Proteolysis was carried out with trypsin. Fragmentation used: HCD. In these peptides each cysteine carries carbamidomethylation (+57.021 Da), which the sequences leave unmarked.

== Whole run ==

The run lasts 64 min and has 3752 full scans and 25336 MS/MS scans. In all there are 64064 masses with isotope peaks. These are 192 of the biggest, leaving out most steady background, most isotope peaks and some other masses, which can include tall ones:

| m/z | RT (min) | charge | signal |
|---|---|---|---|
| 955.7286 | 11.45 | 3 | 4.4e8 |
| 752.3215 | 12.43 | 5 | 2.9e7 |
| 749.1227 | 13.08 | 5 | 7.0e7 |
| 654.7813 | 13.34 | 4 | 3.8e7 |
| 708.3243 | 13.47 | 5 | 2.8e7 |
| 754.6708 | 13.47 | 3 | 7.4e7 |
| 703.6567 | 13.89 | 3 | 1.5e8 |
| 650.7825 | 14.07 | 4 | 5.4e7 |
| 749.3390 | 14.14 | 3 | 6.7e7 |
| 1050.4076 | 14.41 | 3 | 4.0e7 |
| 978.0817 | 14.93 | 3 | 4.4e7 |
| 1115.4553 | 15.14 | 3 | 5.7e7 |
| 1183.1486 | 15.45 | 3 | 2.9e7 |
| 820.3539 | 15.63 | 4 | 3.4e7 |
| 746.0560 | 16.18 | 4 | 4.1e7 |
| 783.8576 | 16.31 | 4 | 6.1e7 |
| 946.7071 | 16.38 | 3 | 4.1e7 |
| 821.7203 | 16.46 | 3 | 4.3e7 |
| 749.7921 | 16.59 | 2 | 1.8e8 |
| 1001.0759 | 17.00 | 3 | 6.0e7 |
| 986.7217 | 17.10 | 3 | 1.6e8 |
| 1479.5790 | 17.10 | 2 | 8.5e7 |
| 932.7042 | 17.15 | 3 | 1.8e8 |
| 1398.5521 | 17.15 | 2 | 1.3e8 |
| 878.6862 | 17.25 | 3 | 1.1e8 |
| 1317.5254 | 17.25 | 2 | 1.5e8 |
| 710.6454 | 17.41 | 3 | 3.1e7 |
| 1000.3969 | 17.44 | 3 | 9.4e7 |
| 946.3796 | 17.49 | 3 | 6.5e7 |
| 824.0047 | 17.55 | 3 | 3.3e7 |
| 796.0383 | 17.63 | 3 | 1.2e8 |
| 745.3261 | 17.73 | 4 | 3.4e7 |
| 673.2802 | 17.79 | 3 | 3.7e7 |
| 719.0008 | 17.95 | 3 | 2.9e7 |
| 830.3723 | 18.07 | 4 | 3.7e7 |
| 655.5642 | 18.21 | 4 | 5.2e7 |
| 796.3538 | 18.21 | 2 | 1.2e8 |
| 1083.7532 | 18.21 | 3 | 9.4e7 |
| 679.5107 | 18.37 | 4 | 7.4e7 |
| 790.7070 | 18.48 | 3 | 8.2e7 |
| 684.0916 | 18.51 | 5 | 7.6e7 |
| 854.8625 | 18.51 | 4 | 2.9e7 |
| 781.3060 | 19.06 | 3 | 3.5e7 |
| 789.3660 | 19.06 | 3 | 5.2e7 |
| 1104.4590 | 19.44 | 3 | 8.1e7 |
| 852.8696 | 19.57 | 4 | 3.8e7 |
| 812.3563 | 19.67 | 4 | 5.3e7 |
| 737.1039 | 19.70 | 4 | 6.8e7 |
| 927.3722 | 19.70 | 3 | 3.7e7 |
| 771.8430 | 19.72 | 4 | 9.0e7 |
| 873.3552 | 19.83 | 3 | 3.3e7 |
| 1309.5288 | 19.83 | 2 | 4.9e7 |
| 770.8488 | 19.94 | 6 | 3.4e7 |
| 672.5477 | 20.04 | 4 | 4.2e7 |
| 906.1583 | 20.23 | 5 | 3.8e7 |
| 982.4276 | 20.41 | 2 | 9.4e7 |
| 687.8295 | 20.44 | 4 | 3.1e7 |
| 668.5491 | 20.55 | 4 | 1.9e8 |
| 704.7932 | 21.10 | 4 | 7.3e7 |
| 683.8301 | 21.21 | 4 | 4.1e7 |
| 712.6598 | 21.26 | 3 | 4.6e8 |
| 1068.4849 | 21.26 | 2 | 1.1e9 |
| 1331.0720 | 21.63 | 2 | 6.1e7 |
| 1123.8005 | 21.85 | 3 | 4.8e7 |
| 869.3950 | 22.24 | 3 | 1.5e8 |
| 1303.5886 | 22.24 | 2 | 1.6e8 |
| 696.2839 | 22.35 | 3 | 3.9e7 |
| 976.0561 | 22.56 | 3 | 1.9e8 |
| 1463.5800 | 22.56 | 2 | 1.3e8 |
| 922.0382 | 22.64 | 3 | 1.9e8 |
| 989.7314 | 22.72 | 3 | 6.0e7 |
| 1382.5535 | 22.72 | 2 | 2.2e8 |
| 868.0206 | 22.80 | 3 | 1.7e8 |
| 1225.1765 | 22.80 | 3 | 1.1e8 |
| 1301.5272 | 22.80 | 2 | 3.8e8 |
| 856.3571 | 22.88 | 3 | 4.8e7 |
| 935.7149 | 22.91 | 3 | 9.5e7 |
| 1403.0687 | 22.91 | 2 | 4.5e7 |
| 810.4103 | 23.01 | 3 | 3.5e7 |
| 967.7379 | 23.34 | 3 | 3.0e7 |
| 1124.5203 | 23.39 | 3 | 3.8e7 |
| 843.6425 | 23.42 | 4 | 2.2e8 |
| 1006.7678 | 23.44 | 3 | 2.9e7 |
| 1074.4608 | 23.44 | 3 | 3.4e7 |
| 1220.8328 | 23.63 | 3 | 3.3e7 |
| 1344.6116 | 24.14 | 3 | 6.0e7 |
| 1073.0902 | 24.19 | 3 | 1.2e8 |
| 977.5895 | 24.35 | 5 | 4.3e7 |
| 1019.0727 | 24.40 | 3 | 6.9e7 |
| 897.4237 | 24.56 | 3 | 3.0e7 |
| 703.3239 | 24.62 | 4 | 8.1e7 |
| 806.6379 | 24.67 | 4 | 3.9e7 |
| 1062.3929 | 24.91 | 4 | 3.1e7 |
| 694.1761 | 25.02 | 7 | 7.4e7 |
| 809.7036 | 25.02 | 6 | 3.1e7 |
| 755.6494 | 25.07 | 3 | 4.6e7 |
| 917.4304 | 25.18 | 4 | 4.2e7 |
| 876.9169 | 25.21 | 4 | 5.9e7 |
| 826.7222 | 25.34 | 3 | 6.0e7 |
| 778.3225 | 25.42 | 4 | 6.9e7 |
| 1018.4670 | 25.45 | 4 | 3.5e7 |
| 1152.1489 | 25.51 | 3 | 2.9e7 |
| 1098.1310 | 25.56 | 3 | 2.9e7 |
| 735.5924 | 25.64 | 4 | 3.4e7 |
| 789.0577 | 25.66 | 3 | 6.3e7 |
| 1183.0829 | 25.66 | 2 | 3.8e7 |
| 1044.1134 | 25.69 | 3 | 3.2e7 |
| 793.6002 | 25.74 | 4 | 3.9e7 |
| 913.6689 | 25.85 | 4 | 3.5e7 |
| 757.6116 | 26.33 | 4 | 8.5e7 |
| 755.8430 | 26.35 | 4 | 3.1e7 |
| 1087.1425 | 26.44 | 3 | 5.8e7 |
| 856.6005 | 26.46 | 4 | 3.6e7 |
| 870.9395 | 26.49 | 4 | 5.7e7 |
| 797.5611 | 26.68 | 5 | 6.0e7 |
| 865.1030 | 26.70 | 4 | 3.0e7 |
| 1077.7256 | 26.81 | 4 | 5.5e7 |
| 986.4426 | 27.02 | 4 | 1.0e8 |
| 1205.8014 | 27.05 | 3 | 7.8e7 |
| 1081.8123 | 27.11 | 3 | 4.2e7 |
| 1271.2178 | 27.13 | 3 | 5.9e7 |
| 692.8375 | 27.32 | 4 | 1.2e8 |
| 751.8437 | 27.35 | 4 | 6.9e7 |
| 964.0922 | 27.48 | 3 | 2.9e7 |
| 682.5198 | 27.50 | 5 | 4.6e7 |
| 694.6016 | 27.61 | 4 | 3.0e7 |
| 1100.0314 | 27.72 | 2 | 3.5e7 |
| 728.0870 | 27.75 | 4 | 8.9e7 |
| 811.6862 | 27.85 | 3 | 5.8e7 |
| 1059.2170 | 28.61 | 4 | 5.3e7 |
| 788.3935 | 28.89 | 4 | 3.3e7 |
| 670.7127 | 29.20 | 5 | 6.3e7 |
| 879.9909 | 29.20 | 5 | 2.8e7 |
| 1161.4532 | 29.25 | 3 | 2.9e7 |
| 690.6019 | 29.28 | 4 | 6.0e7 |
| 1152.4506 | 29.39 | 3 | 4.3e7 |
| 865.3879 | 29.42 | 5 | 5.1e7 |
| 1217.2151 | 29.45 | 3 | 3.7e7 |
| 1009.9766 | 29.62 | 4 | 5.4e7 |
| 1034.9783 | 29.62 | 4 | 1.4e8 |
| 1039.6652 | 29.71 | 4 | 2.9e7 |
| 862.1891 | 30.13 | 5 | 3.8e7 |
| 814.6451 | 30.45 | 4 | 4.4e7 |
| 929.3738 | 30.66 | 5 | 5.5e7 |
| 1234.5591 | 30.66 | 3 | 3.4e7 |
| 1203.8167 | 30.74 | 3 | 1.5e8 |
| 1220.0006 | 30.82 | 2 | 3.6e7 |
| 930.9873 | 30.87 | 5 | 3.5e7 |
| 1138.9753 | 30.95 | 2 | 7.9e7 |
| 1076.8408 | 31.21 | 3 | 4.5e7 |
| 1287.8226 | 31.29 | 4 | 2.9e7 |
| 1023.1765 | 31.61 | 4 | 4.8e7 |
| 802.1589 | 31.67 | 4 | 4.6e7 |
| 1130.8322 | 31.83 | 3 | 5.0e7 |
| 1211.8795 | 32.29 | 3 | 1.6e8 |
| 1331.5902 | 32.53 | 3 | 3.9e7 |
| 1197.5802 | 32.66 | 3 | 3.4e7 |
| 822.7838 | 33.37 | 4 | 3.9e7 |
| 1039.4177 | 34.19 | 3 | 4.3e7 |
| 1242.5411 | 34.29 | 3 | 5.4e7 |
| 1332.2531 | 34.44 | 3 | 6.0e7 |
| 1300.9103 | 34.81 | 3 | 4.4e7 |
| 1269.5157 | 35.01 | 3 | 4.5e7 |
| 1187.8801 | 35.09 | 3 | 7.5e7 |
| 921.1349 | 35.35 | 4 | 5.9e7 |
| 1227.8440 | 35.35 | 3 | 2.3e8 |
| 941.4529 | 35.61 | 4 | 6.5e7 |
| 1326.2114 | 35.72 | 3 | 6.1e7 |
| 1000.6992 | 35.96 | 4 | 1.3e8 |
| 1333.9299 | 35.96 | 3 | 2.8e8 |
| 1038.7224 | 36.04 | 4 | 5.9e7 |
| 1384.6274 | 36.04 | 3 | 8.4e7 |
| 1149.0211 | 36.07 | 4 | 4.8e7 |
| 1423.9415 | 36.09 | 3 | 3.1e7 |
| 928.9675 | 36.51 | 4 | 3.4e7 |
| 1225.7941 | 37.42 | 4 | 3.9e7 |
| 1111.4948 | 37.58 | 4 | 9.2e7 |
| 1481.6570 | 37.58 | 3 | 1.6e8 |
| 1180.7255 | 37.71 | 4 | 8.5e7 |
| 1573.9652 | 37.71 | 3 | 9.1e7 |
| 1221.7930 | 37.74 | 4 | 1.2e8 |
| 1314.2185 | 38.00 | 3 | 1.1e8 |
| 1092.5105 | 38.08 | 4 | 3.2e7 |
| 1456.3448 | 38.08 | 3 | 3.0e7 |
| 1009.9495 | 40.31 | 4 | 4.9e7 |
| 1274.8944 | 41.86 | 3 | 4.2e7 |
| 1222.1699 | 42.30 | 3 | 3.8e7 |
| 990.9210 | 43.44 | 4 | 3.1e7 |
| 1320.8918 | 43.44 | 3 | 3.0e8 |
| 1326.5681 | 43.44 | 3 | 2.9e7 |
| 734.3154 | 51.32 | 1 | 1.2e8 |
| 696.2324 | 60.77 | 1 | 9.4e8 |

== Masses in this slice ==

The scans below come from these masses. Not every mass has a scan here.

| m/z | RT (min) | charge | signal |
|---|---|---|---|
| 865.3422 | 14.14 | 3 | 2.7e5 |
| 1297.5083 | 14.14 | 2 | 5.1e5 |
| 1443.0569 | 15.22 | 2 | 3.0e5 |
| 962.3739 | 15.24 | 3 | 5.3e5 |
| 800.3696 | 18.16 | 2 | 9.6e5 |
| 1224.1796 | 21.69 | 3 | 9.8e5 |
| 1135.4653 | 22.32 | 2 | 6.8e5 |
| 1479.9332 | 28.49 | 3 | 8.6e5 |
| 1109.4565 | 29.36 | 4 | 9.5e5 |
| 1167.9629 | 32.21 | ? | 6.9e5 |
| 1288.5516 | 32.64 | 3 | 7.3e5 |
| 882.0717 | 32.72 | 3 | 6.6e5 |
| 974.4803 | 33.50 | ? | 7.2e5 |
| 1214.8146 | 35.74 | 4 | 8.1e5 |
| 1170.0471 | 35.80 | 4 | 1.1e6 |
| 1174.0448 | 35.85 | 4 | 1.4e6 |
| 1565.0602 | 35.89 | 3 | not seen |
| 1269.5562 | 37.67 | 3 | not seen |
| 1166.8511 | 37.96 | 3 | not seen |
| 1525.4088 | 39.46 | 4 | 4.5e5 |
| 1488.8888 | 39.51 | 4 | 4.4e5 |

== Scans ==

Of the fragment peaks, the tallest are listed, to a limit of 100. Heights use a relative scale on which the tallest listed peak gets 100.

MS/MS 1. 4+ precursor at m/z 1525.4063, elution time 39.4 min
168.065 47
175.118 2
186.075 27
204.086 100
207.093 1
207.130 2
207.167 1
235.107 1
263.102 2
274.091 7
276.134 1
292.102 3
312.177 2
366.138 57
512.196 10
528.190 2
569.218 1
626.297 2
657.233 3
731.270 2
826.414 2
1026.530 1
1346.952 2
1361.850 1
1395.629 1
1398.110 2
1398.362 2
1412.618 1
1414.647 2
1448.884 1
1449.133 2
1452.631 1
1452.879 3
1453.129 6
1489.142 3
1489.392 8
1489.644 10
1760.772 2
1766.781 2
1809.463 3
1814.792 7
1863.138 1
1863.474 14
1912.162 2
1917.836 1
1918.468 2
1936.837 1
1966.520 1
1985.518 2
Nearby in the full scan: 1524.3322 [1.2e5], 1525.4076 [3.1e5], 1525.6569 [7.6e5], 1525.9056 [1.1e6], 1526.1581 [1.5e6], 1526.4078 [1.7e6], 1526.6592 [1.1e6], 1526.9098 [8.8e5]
Sequence: no reliable match

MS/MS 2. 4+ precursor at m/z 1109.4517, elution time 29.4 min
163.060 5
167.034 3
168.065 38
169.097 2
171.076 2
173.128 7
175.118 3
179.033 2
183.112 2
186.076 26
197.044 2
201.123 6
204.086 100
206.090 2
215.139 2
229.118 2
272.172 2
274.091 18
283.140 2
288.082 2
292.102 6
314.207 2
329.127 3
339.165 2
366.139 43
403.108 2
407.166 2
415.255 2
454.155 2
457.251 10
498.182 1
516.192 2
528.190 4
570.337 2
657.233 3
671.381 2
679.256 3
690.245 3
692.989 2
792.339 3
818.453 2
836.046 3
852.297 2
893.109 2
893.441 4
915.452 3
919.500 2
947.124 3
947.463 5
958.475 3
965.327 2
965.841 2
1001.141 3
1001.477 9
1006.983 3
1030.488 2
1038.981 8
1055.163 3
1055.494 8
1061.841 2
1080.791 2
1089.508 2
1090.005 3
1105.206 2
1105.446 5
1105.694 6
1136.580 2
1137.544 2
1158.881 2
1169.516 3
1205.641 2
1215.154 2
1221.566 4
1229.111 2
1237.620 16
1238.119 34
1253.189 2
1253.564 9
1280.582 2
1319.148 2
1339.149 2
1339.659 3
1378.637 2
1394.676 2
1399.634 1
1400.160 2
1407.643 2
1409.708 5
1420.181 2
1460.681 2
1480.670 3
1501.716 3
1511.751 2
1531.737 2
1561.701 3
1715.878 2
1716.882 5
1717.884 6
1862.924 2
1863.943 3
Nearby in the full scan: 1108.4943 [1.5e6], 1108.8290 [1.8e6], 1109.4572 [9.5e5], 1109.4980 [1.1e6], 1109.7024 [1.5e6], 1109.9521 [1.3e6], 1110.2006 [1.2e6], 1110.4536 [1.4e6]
Sequence: LDDGDYLCEDGCQNNCPACTPGQAQHYEGDRLCGM(ox)LTK [60%]
Fragment annotation: a2 = 201.123 | b2 = 229.118 | b5-H2O = 498.182 | b5 = 516.192 | b6 = 679.256 | y18(3+) = 692.989 | b7 = 792.339 | y22(3+) = 836.046 | y18-CH4SO(2+) = 1006.983 | y18(2+) = 1038.981 | y19(2+) = 1089.508 | y19(2+) M+1 = 1090.005 | y20(2+) = 1169.516 | y31(3+) = 1215.154 | y22-CH4SO(2+) = 1221.566 | y22(2+) = 1253.564 | y12-CH4SO = 1394.676 | y13-CH4SO = 1531.737

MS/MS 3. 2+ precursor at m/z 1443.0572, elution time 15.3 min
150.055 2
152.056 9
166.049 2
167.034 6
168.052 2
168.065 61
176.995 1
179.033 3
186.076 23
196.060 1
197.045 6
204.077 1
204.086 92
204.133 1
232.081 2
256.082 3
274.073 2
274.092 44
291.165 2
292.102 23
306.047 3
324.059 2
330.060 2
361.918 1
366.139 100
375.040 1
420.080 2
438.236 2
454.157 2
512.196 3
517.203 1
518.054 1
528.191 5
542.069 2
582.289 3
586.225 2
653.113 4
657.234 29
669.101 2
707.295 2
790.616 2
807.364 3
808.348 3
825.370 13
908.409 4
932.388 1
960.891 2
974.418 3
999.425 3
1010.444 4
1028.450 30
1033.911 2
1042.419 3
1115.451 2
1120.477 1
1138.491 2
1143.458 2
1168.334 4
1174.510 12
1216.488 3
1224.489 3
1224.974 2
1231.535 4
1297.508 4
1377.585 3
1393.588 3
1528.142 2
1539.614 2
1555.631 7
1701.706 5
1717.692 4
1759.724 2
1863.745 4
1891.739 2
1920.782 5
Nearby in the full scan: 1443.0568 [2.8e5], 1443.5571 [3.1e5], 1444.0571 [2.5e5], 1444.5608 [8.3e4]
Sequence: EN(HexNAc4Hex5Fuc1NeuAc1)GSFSGK [90%]
Fragment annotation: HexNAc-2H2O oxonium = 168.065 | HexNAc-H2O oxonium = 186.076 | HexNAc oxonium = 204.086 | y2 = 204.133 | NeuAc-H2O oxonium = 274.092 | y3 = 291.165 | NeuAc oxonium = 292.102 | HexHexNAc oxonium = 366.139 | y4 = 438.236 | HexHexNAcFuc oxonium = 512.196 | b5-H2O = 517.203 | Hex2HexNAc oxonium = 528.191 | y6 = 582.289 | HexHexNAcNeuAc oxonium = 657.234 | Y0 = 825.370 | Y1 = 1028.450 | Y1+Fuc = 1174.510 | Y2 = 1231.535 | Y2+Fuc = 1377.585 | Y3 = 1393.588 | Y4 = 1555.631 | Y5 = 1717.692

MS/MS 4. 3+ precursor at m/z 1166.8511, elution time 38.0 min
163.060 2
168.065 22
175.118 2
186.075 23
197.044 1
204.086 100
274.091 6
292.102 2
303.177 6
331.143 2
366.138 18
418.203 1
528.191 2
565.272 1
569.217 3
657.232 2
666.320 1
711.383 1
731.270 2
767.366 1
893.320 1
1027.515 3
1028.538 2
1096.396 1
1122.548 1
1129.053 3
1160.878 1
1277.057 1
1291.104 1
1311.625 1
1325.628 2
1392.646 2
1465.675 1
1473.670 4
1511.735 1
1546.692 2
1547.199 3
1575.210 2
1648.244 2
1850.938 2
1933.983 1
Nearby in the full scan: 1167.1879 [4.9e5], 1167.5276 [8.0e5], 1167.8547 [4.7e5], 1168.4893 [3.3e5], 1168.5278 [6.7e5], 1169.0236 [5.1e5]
Sequence: GLCVLSVGANLTTFDGAR, glycosylated (about 1648 Da of glycan, composition uncertain) [90%]
Fragment annotation: HexNAc-2H2O oxonium = 168.065 | y1 = 175.118 | HexNAc-H2O oxonium = 186.075 | HexNAc oxonium = 204.086 | y3 = 303.177 | b3 = 331.143 | HexHexNAc oxonium = 366.138 | y4 = 418.203 | Hex2HexNAc oxonium = 528.191 | y5 = 565.272 | y6 = 666.320 | y7 = 767.366 | Y1(2+) = 1027.515 | y11 = 1122.548 | Y2(2+) = 1129.053 | Y4(2+) = 1291.104 | Y0 = 1850.938

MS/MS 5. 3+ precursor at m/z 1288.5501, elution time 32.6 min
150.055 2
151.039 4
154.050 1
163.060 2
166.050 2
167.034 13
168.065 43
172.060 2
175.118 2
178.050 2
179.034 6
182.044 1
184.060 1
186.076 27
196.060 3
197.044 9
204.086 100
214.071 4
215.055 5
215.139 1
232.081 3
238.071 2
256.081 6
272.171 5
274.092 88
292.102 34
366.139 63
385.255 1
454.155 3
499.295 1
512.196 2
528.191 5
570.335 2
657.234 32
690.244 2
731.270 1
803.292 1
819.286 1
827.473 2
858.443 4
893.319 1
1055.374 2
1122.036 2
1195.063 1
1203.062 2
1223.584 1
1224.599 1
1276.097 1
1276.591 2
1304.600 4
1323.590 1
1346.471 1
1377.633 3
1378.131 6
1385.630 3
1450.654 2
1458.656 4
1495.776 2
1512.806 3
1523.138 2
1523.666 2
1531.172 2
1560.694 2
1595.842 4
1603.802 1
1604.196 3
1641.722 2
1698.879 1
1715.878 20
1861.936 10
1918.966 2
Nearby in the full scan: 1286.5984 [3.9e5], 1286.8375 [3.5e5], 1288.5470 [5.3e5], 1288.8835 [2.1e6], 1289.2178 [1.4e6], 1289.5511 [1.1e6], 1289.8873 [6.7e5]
Sequence: ITDIEN(HexNAc4Hex5Fuc1NeuAc2)GSLANIPR [90%]
Fragment annotation: HexNAc-2H2O oxonium = 168.065 | y1 = 175.118 | HexNAc-H2O oxonium = 186.076 | HexNAc oxonium = 204.086 | b2 = 215.139 | y2 = 272.171 | NeuAc-H2O oxonium = 274.092 | NeuAc oxonium = 292.102 | HexHexNAc oxonium = 366.139 | y3 = 385.255 | y4 = 499.295 | HexHexNAcFuc oxonium = 512.196 | Hex2HexNAc oxonium = 528.191 | y5 = 570.335 | HexHexNAcNeuAc oxonium = 657.234 | y8 = 827.473 | Y1(2+) = 858.443 | Y4(2+) = 1122.036 | Y5(2+) = 1203.062 | b12-NH3 = 1224.599 | Y0 = 1512.806 | Y1 = 1715.878 | Y1+Fuc = 1861.936 | Y2 = 1918.966

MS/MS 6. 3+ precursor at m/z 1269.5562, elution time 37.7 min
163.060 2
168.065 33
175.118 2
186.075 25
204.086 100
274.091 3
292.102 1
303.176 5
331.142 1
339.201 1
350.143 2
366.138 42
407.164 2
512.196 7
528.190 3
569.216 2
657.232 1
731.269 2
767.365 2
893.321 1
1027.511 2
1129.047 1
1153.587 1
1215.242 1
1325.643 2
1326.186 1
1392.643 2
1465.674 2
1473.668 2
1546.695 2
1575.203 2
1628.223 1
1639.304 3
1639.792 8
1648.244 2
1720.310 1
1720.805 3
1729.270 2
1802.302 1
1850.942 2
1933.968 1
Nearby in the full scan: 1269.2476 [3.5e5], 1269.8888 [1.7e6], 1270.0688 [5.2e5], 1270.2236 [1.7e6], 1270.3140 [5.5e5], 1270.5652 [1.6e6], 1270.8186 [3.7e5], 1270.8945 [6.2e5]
Sequence: GLCVLSVGANLTTFDGAR with an N-glycan of about 1956 Da, composition not settled [90%]
Fragment annotation: HexNAc-2H2O oxonium = 168.065 | y1 = 175.118 | HexNAc-H2O oxonium = 186.075 | HexNAc oxonium = 204.086 | y3 = 303.176 | b3 = 331.142 | HexHexNAc oxonium = 366.138 | HexHexNAcFuc oxonium = 512.196 | Hex2HexNAc oxonium = 528.190 | y7 = 767.365 | Y1(2+) = 1027.511 | Y2(2+) = 1129.047 | Y0 = 1850.942

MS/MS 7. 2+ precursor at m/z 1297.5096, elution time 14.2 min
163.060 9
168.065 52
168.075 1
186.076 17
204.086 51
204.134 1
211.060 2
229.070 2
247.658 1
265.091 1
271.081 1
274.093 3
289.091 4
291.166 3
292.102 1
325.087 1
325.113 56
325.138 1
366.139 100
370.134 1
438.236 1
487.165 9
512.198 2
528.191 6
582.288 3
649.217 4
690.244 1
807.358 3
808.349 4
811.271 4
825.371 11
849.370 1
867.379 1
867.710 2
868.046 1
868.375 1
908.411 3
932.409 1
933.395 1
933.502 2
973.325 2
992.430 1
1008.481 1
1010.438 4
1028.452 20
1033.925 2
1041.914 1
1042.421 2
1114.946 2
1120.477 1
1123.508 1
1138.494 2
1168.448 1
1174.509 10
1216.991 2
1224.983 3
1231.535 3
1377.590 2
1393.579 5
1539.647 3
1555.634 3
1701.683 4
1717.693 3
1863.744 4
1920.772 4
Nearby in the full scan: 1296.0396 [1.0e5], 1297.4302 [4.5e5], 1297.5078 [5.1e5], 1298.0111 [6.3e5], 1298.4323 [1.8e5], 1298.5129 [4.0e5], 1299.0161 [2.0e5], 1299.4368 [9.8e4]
Sequence: ENGSFSGK carrying about 1769 Da of N-glycan of unsettled composition [90%]
Fragment annotation: HexNAc-2H2O oxonium = 168.065 | HexNAc-H2O oxonium = 186.076 | HexNAc oxonium = 204.086 | y2 = 204.134 | y3 = 291.166 | HexHexNAc oxonium = 366.139 | b4-H2O = 370.134 | y4 = 438.236 | HexHexNAcFuc oxonium = 512.198 | Hex2HexNAc oxonium = 528.191 | y6 = 582.288 | Y0 = 825.371 | Y1 = 1028.452 | Y1+Fuc = 1174.509 | Y2 = 1231.535 | Y2+Fuc = 1377.590 | Y3 = 1393.579 | Y4 = 1555.634 | Y5 = 1717.693

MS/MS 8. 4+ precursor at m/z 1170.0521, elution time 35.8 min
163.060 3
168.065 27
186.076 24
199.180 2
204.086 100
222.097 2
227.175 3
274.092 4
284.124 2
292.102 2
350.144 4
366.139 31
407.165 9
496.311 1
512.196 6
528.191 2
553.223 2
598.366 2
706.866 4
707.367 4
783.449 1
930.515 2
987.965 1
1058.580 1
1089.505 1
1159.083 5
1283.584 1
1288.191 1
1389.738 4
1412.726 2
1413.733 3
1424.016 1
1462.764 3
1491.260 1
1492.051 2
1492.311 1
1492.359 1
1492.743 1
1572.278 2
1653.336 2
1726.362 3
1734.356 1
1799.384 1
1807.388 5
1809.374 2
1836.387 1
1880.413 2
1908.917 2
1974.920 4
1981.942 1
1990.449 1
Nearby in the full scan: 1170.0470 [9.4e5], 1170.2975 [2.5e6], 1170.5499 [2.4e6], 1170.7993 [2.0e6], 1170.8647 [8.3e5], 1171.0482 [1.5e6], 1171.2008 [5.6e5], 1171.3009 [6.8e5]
Sequence: unknown

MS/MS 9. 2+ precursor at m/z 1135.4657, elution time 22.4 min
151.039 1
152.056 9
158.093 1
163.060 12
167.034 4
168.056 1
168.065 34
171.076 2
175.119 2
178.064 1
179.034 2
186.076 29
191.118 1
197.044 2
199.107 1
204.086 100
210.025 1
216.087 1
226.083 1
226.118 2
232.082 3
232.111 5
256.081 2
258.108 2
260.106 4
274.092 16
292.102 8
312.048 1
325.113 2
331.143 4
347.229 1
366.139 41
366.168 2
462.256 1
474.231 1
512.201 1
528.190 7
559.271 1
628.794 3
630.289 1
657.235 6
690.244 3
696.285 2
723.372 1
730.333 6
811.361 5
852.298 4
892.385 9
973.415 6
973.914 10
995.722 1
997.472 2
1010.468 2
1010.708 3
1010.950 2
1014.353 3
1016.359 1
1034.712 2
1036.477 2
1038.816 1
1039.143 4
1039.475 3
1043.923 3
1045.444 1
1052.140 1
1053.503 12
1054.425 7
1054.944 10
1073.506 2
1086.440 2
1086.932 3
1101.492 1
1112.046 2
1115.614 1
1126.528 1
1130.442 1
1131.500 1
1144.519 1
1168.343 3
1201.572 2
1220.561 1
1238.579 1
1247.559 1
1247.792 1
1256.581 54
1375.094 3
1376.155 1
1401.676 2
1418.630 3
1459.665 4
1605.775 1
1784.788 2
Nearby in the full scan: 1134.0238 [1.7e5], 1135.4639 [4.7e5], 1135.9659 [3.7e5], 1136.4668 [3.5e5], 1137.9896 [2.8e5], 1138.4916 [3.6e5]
Sequence: CVAFNDTVK, glycosylated (about 1216 Da of glycan, composition uncertain) [90%]
Fragment annotation: HexNAc-2H2O oxonium = 168.065 | HexNAc-H2O oxonium = 186.076 | HexNAc oxonium = 204.086 | a2 = 232.111 | b2 = 260.106 | b3 = 331.143 | y3 = 347.229 | HexHexNAc oxonium = 366.139 | y4 = 462.256 | Hex2HexNAc oxonium = 528.190 | y5-NH3 = 559.271 | Y1(2+) = 628.794 | y6 = 723.372 | Y2(2+) = 730.333 | Y3(2+) = 811.361 | Y4(2+) = 892.385 | Y5(2+) = 973.415 | Y5(2+) M+1 = 973.914 | Y0 = 1053.503 | Y1 = 1256.581 | Y2 = 1459.665

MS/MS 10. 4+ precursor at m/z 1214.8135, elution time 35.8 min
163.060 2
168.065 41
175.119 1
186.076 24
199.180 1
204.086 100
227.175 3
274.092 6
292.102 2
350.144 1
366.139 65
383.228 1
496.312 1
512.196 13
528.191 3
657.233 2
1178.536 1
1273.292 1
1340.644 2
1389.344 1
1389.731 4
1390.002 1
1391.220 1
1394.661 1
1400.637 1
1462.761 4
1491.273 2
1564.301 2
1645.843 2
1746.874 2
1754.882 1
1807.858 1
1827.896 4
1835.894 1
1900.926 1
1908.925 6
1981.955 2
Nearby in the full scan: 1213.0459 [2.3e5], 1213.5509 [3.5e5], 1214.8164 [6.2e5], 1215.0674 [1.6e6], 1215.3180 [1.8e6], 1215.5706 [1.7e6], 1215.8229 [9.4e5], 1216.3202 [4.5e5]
Sequence: no confident match

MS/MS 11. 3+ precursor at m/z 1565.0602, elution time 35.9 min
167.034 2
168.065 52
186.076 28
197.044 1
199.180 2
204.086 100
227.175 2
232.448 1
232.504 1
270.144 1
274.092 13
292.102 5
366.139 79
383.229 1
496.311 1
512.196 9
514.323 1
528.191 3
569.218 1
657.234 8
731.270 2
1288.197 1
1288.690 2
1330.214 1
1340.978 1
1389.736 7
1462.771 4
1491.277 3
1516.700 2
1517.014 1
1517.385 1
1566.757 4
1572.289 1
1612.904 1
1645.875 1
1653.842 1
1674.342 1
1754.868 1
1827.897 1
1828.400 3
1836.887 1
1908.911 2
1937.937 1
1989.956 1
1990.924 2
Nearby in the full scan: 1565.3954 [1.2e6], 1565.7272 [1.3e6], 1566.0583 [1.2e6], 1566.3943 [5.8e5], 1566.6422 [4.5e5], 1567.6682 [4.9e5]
Sequence: unknown

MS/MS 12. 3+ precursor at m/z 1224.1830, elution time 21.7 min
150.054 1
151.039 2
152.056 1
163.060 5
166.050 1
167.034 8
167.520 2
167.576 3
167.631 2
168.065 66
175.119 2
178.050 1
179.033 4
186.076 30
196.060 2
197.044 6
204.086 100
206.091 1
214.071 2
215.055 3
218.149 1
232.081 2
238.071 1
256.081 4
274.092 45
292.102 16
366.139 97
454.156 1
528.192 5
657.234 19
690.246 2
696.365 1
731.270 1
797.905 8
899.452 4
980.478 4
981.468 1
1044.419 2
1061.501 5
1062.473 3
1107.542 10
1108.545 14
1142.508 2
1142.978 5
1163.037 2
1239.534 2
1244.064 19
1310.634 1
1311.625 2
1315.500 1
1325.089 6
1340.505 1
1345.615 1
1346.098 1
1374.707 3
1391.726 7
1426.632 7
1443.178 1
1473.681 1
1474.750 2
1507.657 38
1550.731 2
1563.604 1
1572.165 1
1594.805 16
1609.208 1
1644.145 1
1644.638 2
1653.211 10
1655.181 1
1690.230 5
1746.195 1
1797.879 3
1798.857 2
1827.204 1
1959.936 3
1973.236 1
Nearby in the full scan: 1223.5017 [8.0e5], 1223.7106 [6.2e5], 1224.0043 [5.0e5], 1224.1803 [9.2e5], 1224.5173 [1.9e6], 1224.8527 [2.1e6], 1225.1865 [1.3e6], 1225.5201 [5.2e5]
Sequence: no confident match

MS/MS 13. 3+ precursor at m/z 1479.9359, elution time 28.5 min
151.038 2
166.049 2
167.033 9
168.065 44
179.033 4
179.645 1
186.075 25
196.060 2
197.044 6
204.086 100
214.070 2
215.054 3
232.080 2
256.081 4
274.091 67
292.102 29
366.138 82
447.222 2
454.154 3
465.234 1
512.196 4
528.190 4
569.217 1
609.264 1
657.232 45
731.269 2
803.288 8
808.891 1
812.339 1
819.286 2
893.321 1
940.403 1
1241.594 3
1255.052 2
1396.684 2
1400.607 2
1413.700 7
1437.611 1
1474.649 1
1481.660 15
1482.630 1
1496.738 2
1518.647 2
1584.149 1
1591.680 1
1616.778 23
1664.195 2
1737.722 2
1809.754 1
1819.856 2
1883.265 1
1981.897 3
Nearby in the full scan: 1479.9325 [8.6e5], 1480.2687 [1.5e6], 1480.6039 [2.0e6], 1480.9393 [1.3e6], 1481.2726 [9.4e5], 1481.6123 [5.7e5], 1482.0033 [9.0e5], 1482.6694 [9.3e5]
Sequence: unknown

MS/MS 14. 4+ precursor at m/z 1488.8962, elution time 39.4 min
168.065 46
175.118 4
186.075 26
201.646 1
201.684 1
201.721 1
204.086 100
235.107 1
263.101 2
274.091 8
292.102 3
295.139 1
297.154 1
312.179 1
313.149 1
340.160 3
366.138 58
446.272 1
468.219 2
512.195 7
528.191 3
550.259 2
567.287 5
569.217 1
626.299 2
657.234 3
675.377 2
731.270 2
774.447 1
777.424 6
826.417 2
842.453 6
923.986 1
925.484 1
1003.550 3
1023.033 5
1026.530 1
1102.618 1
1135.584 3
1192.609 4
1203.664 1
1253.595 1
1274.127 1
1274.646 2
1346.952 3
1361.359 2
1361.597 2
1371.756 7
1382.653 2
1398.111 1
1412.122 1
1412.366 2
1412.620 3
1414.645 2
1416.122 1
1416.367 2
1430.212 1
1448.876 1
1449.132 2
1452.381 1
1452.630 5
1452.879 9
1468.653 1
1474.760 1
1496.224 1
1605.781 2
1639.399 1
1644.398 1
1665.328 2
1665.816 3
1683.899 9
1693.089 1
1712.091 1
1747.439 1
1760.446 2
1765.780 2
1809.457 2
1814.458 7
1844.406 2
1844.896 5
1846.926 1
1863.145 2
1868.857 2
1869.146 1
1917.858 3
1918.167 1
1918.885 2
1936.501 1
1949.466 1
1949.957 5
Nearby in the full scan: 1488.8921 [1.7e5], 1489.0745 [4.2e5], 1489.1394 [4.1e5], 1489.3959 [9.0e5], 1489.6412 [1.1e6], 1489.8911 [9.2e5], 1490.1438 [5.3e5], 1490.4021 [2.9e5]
Sequence: unknown

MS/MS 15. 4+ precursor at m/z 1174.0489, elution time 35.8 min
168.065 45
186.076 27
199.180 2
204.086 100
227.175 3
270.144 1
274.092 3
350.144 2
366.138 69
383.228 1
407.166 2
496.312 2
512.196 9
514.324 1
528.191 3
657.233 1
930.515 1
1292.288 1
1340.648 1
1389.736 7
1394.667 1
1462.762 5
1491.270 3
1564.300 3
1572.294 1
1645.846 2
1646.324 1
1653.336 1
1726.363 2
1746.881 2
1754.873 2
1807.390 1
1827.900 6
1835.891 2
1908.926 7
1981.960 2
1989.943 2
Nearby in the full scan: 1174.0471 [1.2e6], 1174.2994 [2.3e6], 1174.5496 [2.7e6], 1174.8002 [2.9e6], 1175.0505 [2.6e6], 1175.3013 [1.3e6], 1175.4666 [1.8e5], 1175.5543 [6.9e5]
Sequence: no confident match

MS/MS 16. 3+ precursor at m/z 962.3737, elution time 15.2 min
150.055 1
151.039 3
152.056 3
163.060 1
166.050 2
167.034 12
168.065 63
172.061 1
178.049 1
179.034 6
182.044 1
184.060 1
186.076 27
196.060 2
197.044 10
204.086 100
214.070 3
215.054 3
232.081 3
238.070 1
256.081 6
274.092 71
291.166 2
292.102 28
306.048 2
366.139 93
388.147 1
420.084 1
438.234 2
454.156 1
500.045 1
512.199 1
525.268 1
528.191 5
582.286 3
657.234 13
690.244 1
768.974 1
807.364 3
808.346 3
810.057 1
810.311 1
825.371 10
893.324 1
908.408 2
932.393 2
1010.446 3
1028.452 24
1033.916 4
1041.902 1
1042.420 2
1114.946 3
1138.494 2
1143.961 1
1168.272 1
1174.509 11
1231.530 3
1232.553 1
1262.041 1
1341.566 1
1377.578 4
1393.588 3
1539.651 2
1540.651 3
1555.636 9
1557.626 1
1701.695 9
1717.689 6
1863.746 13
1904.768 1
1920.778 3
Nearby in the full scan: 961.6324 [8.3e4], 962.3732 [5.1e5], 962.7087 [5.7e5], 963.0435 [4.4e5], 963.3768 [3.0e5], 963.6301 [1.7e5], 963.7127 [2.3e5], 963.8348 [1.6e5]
Sequence: EN(HexNAc4Hex5Fuc1NeuAc1)GSFSGK [90%]
Fragment annotation: HexNAc-2H2O oxonium = 168.065 | HexNAc-H2O oxonium = 186.076 | HexNAc oxonium = 204.086 | NeuAc-H2O oxonium = 274.092 | y3 = 291.166 | NeuAc oxonium = 292.102 | HexHexNAc oxonium = 366.139 | b4 = 388.147 | y4 = 438.234 | HexHexNAcFuc oxonium = 512.199 | y5 = 525.268 | Hex2HexNAc oxonium = 528.191 | y6 = 582.286 | HexHexNAcNeuAc oxonium = 657.234 | Y0 = 825.371 | Y1 = 1028.452 | Y1+Fuc = 1174.509 | Y2 = 1231.530 | Y2+Fuc = 1377.578 | Y3 = 1393.588 | Y4 = 1555.636 | Y5 = 1717.689

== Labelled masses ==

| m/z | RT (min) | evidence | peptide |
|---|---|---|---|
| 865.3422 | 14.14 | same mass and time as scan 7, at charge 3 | ENGSFSGK, glycosylated (about 1769 Da of glycan, composition uncertain) |
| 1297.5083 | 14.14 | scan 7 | ENGSFSGK, glycosylated (about 1769 Da of glycan, composition uncertain) |
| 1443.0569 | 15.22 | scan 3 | EN(HexNAc4Hex5Fuc1NeuAc1)GSFSGK |
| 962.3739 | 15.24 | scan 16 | EN(HexNAc4Hex5Fuc1NeuAc1)GSFSGK |
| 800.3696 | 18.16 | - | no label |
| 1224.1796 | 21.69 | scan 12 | no label |
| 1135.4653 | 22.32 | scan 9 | CVAFNDTVK with an N-glycan of about 1216 Da, composition not settled |
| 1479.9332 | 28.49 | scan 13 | no label |
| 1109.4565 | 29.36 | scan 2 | LDDGDYLCEDGCQNNCPACTPGQAQHYEGDRLCGM(ox)LTK (uncertain) |
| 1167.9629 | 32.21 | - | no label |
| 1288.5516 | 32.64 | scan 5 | ITDIEN(HexNAc4Hex5Fuc1NeuAc2)GSLANIPR |
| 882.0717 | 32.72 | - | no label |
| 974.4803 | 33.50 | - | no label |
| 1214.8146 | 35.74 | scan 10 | no label |
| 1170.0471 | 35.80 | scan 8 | no label |
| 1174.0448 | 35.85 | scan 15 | no label |
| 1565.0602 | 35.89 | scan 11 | no label |
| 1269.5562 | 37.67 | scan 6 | GLCVLSVGANLTTFDGAR plus an N-glycan near 1956 Da; its composition is open |
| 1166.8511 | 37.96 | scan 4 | GLCVLSVGANLTTFDGAR, glycosylated (about 1648 Da of glycan, composition uncertain) |
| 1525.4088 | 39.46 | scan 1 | no label |
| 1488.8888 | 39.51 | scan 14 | no label |